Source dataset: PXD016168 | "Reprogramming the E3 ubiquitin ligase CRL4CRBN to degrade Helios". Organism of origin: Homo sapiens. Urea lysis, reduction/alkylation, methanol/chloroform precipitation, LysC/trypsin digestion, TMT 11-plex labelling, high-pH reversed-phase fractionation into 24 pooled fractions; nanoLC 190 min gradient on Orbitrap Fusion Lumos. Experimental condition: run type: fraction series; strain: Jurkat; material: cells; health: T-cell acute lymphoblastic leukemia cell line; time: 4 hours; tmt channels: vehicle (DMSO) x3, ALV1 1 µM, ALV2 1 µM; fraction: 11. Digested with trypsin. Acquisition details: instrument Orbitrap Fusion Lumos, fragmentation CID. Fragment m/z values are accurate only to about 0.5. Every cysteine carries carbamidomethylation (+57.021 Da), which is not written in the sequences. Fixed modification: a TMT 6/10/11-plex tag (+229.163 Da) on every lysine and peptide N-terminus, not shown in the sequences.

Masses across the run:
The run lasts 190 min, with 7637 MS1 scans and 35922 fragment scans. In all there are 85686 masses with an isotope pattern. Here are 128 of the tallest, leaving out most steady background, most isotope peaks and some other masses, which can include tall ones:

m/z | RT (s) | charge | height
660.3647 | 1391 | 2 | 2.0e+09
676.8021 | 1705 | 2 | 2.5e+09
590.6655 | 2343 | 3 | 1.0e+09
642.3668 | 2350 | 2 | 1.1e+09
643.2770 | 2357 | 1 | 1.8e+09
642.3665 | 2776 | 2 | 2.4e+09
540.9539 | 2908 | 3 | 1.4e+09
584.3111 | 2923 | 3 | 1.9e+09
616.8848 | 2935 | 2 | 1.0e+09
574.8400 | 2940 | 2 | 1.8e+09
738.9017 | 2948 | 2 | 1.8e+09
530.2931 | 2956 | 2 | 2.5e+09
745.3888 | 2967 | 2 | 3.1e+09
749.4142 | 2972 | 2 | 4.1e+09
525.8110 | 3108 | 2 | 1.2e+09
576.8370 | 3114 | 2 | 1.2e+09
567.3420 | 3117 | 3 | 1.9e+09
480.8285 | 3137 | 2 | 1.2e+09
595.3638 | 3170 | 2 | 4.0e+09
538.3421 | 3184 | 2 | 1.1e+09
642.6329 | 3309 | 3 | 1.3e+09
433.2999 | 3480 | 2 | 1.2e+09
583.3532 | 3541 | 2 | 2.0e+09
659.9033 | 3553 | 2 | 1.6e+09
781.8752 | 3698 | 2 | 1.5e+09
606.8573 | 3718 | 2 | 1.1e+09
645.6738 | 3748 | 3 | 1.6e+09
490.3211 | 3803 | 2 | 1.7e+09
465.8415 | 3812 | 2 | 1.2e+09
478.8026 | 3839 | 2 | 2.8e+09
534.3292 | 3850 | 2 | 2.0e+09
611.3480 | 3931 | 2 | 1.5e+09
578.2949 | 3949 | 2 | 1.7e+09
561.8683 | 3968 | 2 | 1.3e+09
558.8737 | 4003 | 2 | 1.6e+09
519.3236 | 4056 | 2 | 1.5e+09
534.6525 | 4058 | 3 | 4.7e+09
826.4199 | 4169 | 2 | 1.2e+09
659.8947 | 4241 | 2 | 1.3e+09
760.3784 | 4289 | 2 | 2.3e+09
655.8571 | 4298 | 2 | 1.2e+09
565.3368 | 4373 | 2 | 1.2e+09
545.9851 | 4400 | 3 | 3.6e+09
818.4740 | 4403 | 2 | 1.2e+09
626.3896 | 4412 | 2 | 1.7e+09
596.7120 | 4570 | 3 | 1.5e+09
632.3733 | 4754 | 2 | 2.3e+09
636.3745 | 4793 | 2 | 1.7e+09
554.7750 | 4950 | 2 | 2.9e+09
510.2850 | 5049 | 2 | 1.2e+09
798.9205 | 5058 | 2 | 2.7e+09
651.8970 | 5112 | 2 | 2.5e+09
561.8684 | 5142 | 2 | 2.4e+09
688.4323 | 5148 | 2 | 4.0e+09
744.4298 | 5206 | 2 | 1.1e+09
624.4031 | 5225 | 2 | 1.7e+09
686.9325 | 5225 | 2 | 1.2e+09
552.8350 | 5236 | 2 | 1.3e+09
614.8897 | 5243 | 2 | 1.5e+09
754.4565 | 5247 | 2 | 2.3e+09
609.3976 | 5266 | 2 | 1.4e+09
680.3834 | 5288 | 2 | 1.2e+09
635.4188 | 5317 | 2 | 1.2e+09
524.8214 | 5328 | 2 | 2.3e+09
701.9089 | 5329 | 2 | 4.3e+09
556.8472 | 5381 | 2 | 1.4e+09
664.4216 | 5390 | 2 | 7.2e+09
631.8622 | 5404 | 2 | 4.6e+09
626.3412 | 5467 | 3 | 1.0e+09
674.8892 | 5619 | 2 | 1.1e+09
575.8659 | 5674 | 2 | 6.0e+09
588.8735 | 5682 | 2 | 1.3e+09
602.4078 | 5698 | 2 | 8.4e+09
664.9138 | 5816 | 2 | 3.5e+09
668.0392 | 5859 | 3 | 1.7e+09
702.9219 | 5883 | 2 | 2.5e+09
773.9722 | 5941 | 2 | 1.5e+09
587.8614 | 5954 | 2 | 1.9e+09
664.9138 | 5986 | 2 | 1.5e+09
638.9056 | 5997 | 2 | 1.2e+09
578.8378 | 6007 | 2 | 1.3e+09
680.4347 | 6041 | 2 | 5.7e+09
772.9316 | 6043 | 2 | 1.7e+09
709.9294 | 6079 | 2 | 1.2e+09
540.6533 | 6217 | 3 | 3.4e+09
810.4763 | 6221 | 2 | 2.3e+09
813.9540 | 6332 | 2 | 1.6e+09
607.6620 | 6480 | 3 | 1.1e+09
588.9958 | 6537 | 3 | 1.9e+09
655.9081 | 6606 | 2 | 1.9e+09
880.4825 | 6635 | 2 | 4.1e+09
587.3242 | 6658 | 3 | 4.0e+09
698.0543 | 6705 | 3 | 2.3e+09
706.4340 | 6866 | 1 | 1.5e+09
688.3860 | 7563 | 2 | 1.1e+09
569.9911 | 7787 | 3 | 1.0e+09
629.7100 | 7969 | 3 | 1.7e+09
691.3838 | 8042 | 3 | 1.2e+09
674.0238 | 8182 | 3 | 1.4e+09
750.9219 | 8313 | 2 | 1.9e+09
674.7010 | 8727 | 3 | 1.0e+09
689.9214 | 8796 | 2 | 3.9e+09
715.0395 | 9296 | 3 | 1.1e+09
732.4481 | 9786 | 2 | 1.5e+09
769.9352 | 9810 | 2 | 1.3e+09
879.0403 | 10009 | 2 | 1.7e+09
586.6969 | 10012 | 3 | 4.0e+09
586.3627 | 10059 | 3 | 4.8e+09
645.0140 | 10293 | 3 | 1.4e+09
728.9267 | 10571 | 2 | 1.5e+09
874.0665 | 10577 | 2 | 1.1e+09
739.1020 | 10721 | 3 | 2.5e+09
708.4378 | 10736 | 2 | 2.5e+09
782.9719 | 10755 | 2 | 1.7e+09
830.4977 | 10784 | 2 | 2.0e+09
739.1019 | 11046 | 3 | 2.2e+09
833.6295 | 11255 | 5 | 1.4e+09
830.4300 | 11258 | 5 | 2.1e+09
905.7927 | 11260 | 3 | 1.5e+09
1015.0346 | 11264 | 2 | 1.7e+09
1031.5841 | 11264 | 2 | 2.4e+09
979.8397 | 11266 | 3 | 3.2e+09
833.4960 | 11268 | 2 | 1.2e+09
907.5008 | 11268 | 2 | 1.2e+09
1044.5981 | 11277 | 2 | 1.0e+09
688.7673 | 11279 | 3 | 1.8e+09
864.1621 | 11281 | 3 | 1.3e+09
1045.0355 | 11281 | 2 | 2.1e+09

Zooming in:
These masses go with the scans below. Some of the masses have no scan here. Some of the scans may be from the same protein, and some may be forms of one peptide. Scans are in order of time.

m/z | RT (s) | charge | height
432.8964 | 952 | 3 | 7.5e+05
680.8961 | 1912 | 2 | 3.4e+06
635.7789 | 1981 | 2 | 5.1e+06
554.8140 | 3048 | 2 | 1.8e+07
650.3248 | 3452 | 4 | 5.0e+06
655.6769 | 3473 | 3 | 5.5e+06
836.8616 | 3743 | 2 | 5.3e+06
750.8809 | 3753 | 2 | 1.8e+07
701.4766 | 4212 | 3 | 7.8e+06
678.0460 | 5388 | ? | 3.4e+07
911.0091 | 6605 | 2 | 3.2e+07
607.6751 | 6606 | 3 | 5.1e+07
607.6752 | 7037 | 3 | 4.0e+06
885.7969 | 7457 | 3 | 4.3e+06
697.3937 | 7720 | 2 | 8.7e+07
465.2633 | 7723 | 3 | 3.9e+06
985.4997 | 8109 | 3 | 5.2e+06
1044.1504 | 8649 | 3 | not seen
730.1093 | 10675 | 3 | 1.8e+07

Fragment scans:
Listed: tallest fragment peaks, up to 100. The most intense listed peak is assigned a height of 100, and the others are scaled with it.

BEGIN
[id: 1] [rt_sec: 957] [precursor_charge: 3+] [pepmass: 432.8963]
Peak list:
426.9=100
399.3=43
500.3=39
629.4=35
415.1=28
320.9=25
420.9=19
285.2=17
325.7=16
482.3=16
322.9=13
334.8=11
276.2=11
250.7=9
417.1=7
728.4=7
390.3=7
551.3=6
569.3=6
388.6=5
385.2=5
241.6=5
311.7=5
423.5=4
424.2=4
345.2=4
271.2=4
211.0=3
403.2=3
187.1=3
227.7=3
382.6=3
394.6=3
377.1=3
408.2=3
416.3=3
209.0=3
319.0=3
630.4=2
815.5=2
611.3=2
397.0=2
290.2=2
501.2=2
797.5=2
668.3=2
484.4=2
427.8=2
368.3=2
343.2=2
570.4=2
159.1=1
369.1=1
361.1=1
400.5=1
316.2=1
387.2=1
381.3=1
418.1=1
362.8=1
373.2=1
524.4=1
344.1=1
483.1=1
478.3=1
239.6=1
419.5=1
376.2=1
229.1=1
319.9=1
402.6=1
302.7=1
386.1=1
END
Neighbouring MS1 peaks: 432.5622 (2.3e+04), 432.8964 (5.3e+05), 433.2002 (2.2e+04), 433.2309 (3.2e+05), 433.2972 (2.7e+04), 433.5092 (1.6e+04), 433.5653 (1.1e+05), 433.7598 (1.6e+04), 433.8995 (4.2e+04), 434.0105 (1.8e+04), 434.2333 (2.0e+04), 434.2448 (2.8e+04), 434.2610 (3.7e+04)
What each peak is: parent-H2O+++ (426.9) | b5++ (399.3) | y4 (500.3) | y5 (629.4) | b3++ (285.2) | b4-H2O++ (325.7) | b2 (482.3) | b4++ (334.8) | b3-H2O++ (276.2) | y4++ (250.7) | y6 (728.4) | b3-H2O (551.3) | b3 (569.3) | y3-H2O (385.2) | b1 (345.2) | y3 (403.2) | y7++ (408.2) | y5 isotope (630.4) | y7 (815.5) | y5-H2O (611.3) | y2 (290.2) | y4 isotope (501.2) | b3 isotope (570.4) | y3-H2O isotope (386.1)
Sequence: DHSVEPLRD
How sure: confident, 99%
Competing matches: nothing close

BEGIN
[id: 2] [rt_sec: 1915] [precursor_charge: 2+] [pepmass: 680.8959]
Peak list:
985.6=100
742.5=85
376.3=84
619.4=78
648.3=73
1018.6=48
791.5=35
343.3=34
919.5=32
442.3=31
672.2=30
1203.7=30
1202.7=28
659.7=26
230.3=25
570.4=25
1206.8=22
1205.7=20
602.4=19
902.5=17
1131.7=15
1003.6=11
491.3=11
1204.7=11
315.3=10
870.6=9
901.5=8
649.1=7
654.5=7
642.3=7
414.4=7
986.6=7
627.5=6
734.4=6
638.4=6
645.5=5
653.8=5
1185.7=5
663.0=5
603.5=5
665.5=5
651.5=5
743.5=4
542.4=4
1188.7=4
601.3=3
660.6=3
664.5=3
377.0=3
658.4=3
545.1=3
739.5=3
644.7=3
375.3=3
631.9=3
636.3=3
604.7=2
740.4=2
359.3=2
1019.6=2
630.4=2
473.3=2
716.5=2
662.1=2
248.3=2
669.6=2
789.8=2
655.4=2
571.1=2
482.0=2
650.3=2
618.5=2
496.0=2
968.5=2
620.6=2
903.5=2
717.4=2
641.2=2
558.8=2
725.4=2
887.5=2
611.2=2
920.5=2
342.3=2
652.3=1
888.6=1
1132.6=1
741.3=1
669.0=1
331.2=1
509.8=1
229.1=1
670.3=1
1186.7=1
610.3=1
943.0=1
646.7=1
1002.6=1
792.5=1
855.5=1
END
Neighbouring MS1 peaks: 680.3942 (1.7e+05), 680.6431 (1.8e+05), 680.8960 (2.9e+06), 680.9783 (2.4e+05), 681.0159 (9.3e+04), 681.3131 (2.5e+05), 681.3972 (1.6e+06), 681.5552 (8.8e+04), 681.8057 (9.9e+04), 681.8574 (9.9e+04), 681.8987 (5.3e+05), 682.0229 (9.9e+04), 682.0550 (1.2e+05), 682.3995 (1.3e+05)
What each peak is: b7 (985.6) | b5 (742.5) | y1 (376.3) | y3 (619.4) | y7 (1018.6) | y5 (791.5) | b1 (343.3) | y6 (919.5) | b2 (442.3) | parent-H2O++ (672.2) | b3 (570.4) | y3-NH3 (602.4) | y6-NH3 (902.5) | y2 (491.3) | a1 (315.3) | b6 (870.6) | y6-H2O (901.5) | a2 (414.4) | b7 isotope (986.6) | b4 (627.5) | y4 (734.4) | y3-NH3 isotope (603.5) | b5 isotope (743.5) | a3 (542.4) | y3-H2O (601.3) | y7 isotope (1019.6) | y2-H2O (473.3) | y4-H2O (716.5) | y3 isotope (620.6) | y6-NH3 isotope (903.5) | y6 isotope (920.5) | y5 isotope (792.5)
Sequence: LVQGDQDK
How sure: confident, 99%
Competing matches: nothing close

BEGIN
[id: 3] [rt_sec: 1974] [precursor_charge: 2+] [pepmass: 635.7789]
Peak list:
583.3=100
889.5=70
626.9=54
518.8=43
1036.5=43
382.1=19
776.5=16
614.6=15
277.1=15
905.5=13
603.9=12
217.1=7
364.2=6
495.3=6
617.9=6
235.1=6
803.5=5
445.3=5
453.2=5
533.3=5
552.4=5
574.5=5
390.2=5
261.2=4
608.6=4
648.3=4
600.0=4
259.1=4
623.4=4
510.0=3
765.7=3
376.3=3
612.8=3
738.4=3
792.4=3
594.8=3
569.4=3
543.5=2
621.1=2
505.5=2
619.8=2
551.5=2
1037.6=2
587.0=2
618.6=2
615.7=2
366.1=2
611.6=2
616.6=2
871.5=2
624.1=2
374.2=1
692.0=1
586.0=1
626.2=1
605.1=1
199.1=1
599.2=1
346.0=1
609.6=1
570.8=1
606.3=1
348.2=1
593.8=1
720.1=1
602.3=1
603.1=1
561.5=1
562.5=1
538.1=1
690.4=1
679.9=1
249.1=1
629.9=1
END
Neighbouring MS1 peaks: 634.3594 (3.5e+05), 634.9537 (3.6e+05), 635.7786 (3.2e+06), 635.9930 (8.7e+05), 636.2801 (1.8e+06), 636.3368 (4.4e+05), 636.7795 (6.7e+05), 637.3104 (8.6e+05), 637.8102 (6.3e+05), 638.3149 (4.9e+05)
What each peak is: b6 (889.5) | parent-H2O++ (626.9) | b7 (1036.5) | y3 (382.1) | b5 (776.5) | y2-H2O (217.1) | y3-H2O (364.2) | y4 (495.3) | y2 (235.1) | b3 (533.3) | b4 (648.3) | y5 (623.4) | y6 (738.4) | a3 (505.5) | b7 isotope (1037.6)
Sequence: GDMDQIM[Oxidation]ES
How sure: confident, 99%
Competing matches: nothing close

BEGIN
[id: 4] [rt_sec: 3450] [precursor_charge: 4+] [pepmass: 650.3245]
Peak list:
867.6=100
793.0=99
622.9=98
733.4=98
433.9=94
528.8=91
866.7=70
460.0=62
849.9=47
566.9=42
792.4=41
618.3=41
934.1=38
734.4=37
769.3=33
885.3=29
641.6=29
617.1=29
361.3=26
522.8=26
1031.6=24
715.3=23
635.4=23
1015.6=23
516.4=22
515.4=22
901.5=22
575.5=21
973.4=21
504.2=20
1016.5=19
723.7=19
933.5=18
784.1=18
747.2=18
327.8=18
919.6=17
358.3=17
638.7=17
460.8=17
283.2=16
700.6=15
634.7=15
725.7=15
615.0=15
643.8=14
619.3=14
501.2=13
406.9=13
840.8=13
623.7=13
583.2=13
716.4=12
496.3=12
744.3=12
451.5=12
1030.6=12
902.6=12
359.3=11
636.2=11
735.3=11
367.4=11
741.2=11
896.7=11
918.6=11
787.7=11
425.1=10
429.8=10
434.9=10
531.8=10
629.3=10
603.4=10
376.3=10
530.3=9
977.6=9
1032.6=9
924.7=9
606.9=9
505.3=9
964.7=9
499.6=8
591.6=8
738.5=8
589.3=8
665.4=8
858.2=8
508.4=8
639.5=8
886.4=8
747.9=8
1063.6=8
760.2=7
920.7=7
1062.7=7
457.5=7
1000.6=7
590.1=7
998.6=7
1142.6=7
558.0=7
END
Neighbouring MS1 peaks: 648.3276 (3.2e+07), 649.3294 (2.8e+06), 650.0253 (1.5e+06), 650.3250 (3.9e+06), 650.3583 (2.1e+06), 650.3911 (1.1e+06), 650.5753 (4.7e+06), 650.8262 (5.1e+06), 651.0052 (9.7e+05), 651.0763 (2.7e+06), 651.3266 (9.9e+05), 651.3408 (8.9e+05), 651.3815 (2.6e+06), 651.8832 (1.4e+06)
What each peak is: y18+++ (622.9) | b5 (733.4) | y8++ (433.9) | y15+++ (528.8) | b15++ or y8 (866.7) | y16++ (849.9) | y15++ (792.4) | b5 isotope (734.4) | y7 or b13++ (769.3) | y17++ (885.3) | b1 (361.3) | b8 (1015.6) | b3 (515.4) | b7 (901.5) | y11++ (575.5) | y18++ (933.5) | y13++ (700.6) | b12++ (725.7) | y12++ (643.8) | y4 (496.3) | b7 isotope (902.6) | y3 (359.3) | b15-H2O++ (858.2) | b8++ (508.4) | y10 (1062.7) | b8-NH3 (998.6)
Sequence: MPGMSPANPSLHSPVPDASHSPR
How sure: confident, 99%
Competing matches: nothing close

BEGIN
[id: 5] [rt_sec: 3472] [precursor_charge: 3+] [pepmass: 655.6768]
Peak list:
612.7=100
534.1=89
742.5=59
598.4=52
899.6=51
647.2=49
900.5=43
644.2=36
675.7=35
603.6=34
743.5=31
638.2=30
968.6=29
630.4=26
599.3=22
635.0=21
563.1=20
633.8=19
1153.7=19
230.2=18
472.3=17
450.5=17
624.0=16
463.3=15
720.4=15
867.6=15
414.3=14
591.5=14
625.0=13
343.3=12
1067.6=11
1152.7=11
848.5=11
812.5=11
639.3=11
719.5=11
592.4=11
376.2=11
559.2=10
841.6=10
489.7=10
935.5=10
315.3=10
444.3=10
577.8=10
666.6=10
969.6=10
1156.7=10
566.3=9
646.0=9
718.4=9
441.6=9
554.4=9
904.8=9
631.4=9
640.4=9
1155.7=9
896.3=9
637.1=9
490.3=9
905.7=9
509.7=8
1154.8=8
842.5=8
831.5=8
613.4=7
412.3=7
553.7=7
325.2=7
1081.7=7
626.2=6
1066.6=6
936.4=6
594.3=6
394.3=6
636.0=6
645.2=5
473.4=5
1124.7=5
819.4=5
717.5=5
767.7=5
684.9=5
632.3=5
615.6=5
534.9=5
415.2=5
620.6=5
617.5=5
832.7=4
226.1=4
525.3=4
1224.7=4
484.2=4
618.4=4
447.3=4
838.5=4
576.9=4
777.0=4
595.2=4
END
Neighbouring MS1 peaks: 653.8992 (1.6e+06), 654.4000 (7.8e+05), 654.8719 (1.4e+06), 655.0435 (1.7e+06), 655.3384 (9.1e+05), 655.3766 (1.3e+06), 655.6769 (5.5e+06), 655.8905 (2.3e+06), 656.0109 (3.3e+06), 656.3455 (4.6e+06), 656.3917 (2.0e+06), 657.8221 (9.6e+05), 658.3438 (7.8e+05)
What each peak is: b10++ (612.7) | y11++ (534.1) | y8 (742.5) | y6 (598.4) | b7 (899.6) | b11-H2O++ (647.2) | b12-H2O++ (675.7) | b10-H2O++ (603.6) | y8 isotope (743.5) | a8 (968.6) | a4 (630.4) | y6 isotope (599.3) | b9++ (563.1) | y12 (1153.7) | b3 (472.3) | y4 (414.3) | b6 (812.5) | y9 (841.6) | a3 (444.3) | b17++ (896.3) | y12 isotope (1154.8) | y9-H2O++ (412.3) | y11 (1066.6) | b3 isotope (473.4) | b9 (1124.7) | y4 isotope (415.2)
Sequence: AGNWPGSPQVSGPSPAAR
How sure: confident, 99%
Competing matches: nothing close

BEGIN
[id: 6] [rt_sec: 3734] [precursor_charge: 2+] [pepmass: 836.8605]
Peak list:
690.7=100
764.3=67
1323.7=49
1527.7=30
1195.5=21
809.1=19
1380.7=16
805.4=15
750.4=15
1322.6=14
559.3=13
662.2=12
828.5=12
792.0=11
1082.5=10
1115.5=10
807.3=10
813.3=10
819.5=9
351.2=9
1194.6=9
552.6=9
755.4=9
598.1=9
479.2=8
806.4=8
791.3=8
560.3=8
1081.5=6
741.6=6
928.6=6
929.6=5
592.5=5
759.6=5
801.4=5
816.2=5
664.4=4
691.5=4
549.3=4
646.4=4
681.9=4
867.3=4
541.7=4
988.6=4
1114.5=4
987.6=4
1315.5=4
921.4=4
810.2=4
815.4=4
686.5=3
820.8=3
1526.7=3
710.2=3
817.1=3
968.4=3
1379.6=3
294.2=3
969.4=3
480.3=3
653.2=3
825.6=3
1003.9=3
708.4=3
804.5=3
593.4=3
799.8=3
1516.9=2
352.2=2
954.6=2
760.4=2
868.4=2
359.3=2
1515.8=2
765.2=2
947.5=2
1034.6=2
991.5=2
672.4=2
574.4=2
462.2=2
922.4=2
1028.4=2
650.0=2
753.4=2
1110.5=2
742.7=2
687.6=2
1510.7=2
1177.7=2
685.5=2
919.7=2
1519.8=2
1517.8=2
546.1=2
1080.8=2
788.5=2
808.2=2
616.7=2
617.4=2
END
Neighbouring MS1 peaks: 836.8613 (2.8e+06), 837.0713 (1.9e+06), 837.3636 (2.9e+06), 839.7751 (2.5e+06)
What each peak is: b9 (1322.6) | b3 (559.3) | y3 (351.2) | b8 (1194.6) | y4 (479.2) | b5 (806.4) | b7 (1081.5) | y5 (592.5) | b4 (646.4) | y7 (867.3) | y9 (1114.5) | b6 (921.4) | b11 (1526.7) | b10 (1379.6) | y2 (294.2) | y4 isotope (480.3) | y3 isotope (352.2) | y7 isotope (868.4) | b1 (359.3) | y5-H2O (574.4) | y4-NH3 (462.2) | b6 isotope (922.4)
Sequence: EAESCDCLQGFQ
How sure: probable, 90%
Competing matches: nothing close

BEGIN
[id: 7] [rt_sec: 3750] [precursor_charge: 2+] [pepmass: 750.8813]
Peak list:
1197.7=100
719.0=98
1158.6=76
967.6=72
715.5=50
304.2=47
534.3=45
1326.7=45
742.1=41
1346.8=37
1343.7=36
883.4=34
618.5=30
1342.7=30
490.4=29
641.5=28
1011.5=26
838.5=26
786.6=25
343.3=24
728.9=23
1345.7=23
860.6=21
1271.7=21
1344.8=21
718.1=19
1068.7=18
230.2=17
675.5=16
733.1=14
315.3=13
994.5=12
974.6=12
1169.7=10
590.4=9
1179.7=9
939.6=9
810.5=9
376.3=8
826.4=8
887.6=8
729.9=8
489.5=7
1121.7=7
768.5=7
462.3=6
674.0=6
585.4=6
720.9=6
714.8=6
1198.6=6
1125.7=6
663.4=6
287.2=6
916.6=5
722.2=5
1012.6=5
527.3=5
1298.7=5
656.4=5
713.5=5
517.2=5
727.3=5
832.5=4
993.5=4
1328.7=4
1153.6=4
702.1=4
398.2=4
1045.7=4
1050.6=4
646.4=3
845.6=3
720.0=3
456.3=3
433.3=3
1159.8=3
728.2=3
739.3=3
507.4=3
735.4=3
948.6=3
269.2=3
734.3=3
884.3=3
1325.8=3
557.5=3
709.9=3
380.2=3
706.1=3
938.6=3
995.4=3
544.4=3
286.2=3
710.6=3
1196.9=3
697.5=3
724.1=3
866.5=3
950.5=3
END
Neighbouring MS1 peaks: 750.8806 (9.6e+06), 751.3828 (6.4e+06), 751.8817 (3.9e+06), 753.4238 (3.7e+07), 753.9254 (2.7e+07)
What each peak is: b8 (1197.7) | y9 (1158.6) | b6 (967.6) | y2 (304.2) | y4 (534.3) | b9 (1326.7) | parent-H2O++ (742.1) | y7 (883.4) | b3 (618.5) | b2 (490.4) | y8 (1011.5) | b5 (838.5) | b1 (343.3) | b7 (1068.7) | b4 (675.5) | a1 (315.3) | y8-NH3 (994.5) | a8 (1169.7) | a3 (590.4) | b8-H2O (1179.7) | a6 (939.6) | a5 (810.5) | y6 (826.4) | a2 (462.3) | b8 isotope (1198.6) | y5 (663.4) | y2-NH3 (287.2) | y8 isotope (1012.6) | a9 (1298.7) | y8-H2O (993.5) | b7-H2O (1050.6) | y5-NH3 (646.4) | y3 (433.3) | y9 isotope (1159.8) | y7 isotope (884.3) | y8-NH3 isotope (995.4) | y2-H2O (286.2) | y7-NH3 (866.5) | b6-NH3 (950.5)
Sequence: LFQGYETEER
How sure: confident, 99%
Competing matches: nothing close

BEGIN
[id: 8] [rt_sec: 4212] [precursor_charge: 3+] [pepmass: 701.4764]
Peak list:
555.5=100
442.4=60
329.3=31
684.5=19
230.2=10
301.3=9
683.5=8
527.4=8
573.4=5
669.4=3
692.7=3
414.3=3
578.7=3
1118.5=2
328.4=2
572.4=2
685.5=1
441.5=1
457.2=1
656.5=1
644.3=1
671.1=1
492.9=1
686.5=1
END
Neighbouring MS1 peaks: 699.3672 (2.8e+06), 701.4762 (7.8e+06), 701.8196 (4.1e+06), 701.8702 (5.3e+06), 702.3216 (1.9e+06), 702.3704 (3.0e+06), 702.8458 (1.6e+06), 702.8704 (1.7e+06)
What each peak is: nothing assigned
Sequence: none found

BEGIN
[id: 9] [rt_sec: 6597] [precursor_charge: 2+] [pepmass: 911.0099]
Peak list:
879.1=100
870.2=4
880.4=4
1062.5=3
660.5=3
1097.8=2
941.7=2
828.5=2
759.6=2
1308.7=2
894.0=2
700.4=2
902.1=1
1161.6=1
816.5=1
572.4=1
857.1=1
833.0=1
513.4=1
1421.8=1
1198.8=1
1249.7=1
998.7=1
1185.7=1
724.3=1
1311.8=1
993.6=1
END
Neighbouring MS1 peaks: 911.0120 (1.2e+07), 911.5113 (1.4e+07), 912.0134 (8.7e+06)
What each peak is: y8 (880.4) | b8 (1097.8) | b6 (941.7)
Sequence: TQLQQLGVTLSM[Oxidation]TR
How sure: probable, 90%
Competing matches: nothing close

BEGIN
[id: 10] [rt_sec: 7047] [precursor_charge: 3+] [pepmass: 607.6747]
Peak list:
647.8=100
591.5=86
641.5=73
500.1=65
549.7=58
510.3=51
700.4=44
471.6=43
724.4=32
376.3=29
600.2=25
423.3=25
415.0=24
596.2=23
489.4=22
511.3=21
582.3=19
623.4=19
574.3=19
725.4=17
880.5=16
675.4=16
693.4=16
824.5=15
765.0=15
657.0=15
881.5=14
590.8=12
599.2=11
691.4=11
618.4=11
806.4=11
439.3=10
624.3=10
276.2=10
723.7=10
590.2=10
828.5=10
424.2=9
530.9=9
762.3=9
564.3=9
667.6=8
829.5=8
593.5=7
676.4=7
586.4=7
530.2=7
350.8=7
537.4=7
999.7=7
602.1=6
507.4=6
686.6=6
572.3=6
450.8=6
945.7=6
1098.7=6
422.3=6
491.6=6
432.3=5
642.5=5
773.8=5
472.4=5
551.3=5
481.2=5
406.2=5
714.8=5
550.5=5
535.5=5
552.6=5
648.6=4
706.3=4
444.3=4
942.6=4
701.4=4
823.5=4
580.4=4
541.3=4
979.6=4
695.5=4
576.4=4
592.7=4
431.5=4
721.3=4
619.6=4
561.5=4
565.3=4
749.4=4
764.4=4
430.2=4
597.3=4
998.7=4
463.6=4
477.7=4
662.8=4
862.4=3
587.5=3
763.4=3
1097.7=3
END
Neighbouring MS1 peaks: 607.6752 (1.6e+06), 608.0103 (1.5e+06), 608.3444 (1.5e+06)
What each peak is: b7++ (500.1) | b8++ (549.7) | y4 (510.3) | b4 or b11++ (700.4) | y6 (724.4) | b9++ (600.2) | y3 (423.3) | y4 isotope (511.3) | y5 (623.4) | y6 isotope (725.4) | y8 (880.5) | y7-NH3 (806.4) | y5 isotope (624.3) | y2 (276.2) | b5 (828.5) | y3 isotope (424.2) | b3 (572.3) | y3-NH3 (406.2) | y7 (823.5) | b7 (998.7) | b8 (1097.7)
Sequence: TQLQQLGVTLSM[Oxidation]TR
How sure: confident, 99%
Competing matches: nothing close

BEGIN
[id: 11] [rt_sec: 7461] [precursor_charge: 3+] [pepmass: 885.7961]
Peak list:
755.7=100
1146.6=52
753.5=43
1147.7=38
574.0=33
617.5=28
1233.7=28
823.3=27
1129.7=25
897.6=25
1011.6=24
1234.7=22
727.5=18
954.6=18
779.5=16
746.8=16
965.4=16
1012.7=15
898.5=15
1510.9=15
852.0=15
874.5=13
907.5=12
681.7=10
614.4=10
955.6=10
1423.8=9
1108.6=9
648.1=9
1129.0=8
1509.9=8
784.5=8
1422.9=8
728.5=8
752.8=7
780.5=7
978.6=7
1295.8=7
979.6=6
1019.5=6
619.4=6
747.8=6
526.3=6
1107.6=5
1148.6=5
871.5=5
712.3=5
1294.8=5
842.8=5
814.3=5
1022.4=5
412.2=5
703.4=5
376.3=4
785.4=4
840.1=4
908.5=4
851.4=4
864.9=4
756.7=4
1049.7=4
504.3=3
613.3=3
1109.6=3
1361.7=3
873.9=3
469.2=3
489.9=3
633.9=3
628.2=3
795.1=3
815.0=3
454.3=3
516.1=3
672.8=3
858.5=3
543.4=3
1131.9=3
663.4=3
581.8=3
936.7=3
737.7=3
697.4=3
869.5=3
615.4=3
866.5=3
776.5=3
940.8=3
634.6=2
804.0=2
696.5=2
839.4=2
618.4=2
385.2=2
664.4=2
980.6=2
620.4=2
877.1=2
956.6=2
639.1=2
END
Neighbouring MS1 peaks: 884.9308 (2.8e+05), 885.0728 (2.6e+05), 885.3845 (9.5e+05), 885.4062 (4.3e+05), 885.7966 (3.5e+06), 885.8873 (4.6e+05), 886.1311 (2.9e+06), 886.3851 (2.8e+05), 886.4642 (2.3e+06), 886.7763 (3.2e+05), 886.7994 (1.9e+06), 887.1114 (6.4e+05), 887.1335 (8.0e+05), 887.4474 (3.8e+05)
What each peak is: b14++ (755.7) | y8 (1146.6) | y8 isotope (1147.7) | y8++ (574.0) | y9++ (617.5) | y9 (1233.7) | y12++ (823.3) | b8 (897.6) | b10 (1011.6) | y9 isotope (1234.7) | b6 (727.5) | b9 (954.6) | y4 (779.5) | y16++ (965.4) | b10 isotope (1012.7) | b8 isotope (898.5) | y5 (907.5) | b5 (614.4) | b9 isotope (955.6) | b13 isotope (1423.8) | b11 (1108.6) | b12++ (648.1) | b14 (1509.9) | b7 (784.5) | b13 (1422.9) | b6 isotope (728.5) | y4 isotope (780.5) | y6 (978.6) | y3 (619.4) | b12 (1294.8) | y1 (376.3) | b7 isotope (785.4) | y5 isotope (908.5) | y7 (1049.7) | y2 (504.3) | b11 isotope (1109.6) | y10 (1361.7) | b4 (543.4) | b5 isotope (615.4) | b15++ (804.0) | y3 isotope (620.4)
Sequence: AGNAALGLGGPWQSPAAQCDQK
How sure: confident, 99%
Competing matches: nothing close

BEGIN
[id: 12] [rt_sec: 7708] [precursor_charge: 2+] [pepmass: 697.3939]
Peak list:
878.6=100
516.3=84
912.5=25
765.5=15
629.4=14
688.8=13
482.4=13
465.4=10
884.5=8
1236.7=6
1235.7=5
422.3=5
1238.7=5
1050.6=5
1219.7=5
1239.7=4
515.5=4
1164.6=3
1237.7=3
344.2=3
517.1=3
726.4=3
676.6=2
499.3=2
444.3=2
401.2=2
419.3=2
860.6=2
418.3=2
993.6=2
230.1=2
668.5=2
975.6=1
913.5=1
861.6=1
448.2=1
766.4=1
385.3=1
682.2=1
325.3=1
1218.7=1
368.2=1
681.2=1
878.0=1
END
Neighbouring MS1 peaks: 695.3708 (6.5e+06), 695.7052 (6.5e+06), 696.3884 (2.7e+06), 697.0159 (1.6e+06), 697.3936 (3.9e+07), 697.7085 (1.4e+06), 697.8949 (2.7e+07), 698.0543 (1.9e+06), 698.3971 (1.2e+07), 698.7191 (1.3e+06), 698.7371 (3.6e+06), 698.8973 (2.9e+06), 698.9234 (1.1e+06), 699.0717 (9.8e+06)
What each peak is: y7 (878.6) | b3 (516.3) | b6 (912.5) | y6 (765.5) | b4 (629.4) | y4 (482.4) | y4-NH3 (465.4) | a6 (884.5) | y9 (1050.6) | b9 (1219.7) | b1 (344.2) | b5 (726.4) | b3-NH3 (499.3) | b2 (401.2) | y8-H2O (975.6) | b6 isotope (913.5) | y6 isotope (766.4) | y3 (385.3)
Sequence: NGDLPWPPLR
How sure: confident, 99%
Competing matches: nothing close

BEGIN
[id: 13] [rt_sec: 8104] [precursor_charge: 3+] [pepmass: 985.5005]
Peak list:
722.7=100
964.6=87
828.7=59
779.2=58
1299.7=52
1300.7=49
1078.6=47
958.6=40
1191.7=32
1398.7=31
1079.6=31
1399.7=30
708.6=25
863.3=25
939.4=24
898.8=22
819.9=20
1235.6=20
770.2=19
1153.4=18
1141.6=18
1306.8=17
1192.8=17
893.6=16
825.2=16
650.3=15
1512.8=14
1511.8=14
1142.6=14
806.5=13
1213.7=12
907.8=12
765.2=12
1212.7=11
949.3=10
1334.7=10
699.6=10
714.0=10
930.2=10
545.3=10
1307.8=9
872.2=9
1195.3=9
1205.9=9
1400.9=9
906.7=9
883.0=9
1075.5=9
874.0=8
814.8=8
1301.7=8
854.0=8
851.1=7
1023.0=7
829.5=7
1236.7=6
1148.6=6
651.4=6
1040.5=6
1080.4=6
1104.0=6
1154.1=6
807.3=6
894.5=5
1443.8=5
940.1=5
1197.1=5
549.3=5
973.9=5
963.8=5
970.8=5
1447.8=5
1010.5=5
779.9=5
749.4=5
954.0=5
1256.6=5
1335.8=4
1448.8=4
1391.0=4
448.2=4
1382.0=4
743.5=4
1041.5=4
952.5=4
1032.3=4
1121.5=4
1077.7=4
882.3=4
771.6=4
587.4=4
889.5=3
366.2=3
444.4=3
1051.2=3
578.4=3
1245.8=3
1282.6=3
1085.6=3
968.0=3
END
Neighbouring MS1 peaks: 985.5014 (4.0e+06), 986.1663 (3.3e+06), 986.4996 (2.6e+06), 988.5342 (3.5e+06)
What each peak is: b11++ (722.7) | b13++ (828.7) | b12++ (779.2) | y12 (1299.7) | y12 isotope (1300.7) | b8 (1078.6) | b9 (1191.7) | y13 (1398.7) | b8 isotope (1079.6) | y13 isotope (1399.7) | y17++ (939.4) | b12-H2O++ (770.2) | b20++ (1153.4) | y10 (1141.6) | y24++ or b10 (1306.8) | b9 isotope (1192.8) | y8 (893.6) | y15++ (825.2) | y5 or y12++ (650.3) | y14 isotope (1512.8) | y14 (1511.8) | y10 isotope (1142.6) | y7 (806.5) | b15++ (907.8) | y11 (1212.7) | b16-H2O++ (949.3) | y17-H2O++ (930.2) | b3 (545.3) | b14++ (872.2) | y22++ (1205.9) | b6 (906.7) | b18++ (1075.5) | y9 (1040.5) | y7 isotope (807.3) | y8 isotope (894.5) | b11 (1443.8) | y4 (549.3) | y6 (749.4) | b5 (743.5) | y9 isotope (1041.5) | b2 (444.4)
Sequence: LTTPTYGDLN[Deamidated]HLVSATM[Oxidation]SGVTTCLR
How sure: probable, 95%
Competing matches: nothing close

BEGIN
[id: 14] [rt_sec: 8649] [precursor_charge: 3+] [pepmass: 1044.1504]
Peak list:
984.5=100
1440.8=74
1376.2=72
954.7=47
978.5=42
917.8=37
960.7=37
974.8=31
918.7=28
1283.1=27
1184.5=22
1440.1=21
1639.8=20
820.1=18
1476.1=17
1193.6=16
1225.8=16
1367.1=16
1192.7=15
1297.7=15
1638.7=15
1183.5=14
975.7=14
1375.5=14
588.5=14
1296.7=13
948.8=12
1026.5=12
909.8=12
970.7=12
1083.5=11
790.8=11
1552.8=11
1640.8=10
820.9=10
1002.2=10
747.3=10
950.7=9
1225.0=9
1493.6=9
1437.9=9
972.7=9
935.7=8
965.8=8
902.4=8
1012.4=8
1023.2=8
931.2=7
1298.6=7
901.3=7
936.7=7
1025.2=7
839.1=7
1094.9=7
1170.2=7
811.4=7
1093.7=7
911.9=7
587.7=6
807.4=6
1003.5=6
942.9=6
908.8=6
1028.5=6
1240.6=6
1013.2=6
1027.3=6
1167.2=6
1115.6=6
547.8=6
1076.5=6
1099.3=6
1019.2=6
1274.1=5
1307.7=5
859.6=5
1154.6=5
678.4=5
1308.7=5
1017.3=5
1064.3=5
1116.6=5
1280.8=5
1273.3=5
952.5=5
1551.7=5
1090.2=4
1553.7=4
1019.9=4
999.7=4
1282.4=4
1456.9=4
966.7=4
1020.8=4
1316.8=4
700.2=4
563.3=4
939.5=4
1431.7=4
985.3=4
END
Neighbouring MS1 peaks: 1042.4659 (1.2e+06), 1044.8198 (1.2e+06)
What each peak is: y7 (954.7) | b15++ (917.8) | b16++ (974.8) | b23++ (1440.1) | b13++ (820.1) | b9 (1192.7) | b13 (1638.7) | y9 (1183.5) | b22++ (1375.5) | y10 (1296.7) | y13++ (790.8) | y12++ (747.3) | b20++ (1225.0) | b6 (935.7) | b16-H2O++ (965.8) | b17++ (1025.2) | b8 (1093.7) | b5 (807.4) | b10 (1307.7) | b4 (678.4) | b10 isotope (1308.7) | b12 (1551.7) | b3 (563.3)
Sequence: AVYDEQGTVDEDSPVLTQDRDWEAY
How sure: confident, 99%
Competing matches: nothing close

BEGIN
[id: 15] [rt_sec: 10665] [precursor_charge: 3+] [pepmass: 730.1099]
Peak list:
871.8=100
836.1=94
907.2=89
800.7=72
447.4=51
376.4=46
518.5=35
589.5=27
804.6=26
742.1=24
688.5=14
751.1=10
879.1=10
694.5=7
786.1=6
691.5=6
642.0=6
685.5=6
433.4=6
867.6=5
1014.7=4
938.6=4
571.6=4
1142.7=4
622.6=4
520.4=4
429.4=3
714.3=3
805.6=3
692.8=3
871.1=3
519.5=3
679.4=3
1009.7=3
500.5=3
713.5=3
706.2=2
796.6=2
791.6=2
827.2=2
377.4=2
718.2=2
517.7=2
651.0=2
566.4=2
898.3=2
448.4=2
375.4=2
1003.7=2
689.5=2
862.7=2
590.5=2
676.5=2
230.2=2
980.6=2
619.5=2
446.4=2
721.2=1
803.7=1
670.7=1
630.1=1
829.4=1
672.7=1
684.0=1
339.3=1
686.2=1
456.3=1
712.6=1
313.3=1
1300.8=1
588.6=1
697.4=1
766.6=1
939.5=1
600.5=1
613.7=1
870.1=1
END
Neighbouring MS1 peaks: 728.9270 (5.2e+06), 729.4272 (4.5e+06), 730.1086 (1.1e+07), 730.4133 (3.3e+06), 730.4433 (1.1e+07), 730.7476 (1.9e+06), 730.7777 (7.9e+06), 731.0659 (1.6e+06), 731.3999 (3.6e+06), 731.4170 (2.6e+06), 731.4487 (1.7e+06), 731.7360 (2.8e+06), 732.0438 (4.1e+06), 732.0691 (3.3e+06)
What each peak is: b15++ (871.8) | b14++ (836.1) | b16++ (907.2) | b13++ (800.7) | y2 (447.4) | y1 (376.4) | y3 (518.5) | y4 (589.5) | b5 (804.6) | b12-H2O++ (742.1) | y5 (688.5) | b12++ (751.1) | b11++ (694.5) | b4 (691.5) | b10-H2O++ (642.0) | b11-H2O++ (685.5) | b7 (1014.7) | b8 (1142.7) | b9++ (622.6) | y2-H2O (429.4) | b5 isotope (805.6) | y3 isotope (519.5) | y3-H2O (500.5) | b13-H2O++ (791.6) | b14-H2O++ (827.2) | y1 isotope (377.4) | b10++ (651.0) | y2 isotope (448.4) | y5 isotope (689.5) | y4 isotope (590.5) | b10 (1300.8)
Sequence: YQAVLPIQTGSLVAAAK
How sure: confident, 99%
Competing matches: nothing close

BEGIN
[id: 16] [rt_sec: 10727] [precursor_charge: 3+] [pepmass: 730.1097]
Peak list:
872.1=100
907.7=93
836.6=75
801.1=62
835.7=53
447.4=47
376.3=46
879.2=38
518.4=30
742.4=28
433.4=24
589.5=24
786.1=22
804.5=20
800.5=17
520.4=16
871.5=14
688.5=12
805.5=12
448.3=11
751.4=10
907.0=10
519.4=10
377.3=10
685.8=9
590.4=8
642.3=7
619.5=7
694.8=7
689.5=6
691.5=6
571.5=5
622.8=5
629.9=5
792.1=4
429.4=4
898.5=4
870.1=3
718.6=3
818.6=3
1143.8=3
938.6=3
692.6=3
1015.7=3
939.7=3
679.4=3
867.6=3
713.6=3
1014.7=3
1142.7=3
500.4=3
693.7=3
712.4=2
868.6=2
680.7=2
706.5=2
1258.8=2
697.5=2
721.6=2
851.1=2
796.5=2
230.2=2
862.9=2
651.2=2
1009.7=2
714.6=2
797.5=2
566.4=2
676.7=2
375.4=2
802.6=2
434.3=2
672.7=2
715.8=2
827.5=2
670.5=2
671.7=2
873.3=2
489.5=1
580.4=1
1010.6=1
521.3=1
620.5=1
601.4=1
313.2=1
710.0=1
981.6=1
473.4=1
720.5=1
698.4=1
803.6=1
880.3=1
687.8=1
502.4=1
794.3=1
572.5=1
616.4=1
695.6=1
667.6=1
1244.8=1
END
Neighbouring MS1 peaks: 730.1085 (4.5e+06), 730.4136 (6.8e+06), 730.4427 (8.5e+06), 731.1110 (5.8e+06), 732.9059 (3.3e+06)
The same precursor as scan 15. Shared peaks include that scan's b14++, b15++, b16++, y1, y2, y3, y4 and y5.
What each peak is: b14++ (835.7) | y2 (447.4) | y1 (376.3) | y3 (518.4) | b12-H2O++ or b12-NH3++ (742.4) | y4 (589.5) | b5 (804.5) | b13++ (800.5) | b15++ (871.5) | y5 (688.5) | b5 isotope (805.5) | y2 isotope (448.3) | b12++ (751.4) | b16++ (907.0) | y3 isotope (519.4) | y1 isotope (377.3) | y4 isotope (590.4) | y5 isotope (689.5) | b4 (691.5) | y2-H2O (429.4) | b4 isotope (692.6) | b7 (1014.7) | b8 (1142.7) | y3-H2O (500.4)
Sequence: YQAVLPIQTGSLVAAAK
How sure: confident, 99%
Competing matches: nothing close

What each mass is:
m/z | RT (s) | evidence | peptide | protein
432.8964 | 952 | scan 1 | DHSVEPLRD | MSL1
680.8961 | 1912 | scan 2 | LVQGDQDK | CALCOCO2
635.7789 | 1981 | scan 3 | GDMDQIM[Oxidation]ES | DNAJC9
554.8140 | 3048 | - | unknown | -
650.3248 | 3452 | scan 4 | MPGMSPANPSLHSPVPDASHSPR | MED14
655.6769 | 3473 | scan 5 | AGNWPGSPQVSGPSPAAR | MED14
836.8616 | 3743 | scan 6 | EAESCDCLQGFQ | TUBB (or a close relative)
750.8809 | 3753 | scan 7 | LFQGYETEER | MSL1
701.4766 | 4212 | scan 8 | unknown | -
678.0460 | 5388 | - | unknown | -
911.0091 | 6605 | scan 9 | TQLQQLGVTLSM[Oxidation]TR | NUP54
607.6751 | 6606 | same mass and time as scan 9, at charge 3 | TQLQQLGVTLSM[Oxidation]TR | NUP54
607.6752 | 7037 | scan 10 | TQLQQLGVTLSM[Oxidation]TR | NUP54
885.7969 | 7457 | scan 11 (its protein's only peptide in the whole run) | AGNAALGLGGPWQSPAAQCDQK | DGCR6L (rests on one peptide)
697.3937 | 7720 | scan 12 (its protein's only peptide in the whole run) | NGDLPWPPLR | DHFR (rests on one peptide)
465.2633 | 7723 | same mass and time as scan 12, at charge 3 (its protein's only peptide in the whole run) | NGDLPWPPLR | DHFR (rests on one peptide)
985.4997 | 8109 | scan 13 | LTTPTYGDLN[Deamidated]HLVSATM[Oxidation]SGVTTCLR | TUBB (or a close relative)
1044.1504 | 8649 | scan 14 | AVYDEQGTVDEDSPVLTQDRDWEAY | DNAJC9
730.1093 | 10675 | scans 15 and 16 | YQAVLPIQTGSLVAAAK | MSL1

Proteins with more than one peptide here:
- Scans 1, 7, 15 and 16: 3 peptides of Male-specific lethal 1 homolog (MSL1, Q68DK7). These scans cover residues 131-147, 282-291 and 480-488 of its 614 residues.
- Scans 3 and 14: 2 peptides of DnaJ homolog subfamily C member 9 (DNAJC9, Q8WXX5). These scans cover residues 76-100 and 139-147 of its 260 residues.
- Scans 4 and 5: 2 peptides of Mediator of RNA polymerase II transcription subunit 14 (MED14, O60244). These scans cover residues 1106-1146 of its 1454 residues.
- Scans 6 and 13: 2 peptides of Tubulin beta chain (TUBB, P07437). These scans cover residues 123-134 and 217-241 of its 444 residues. Each could also come from a close relative.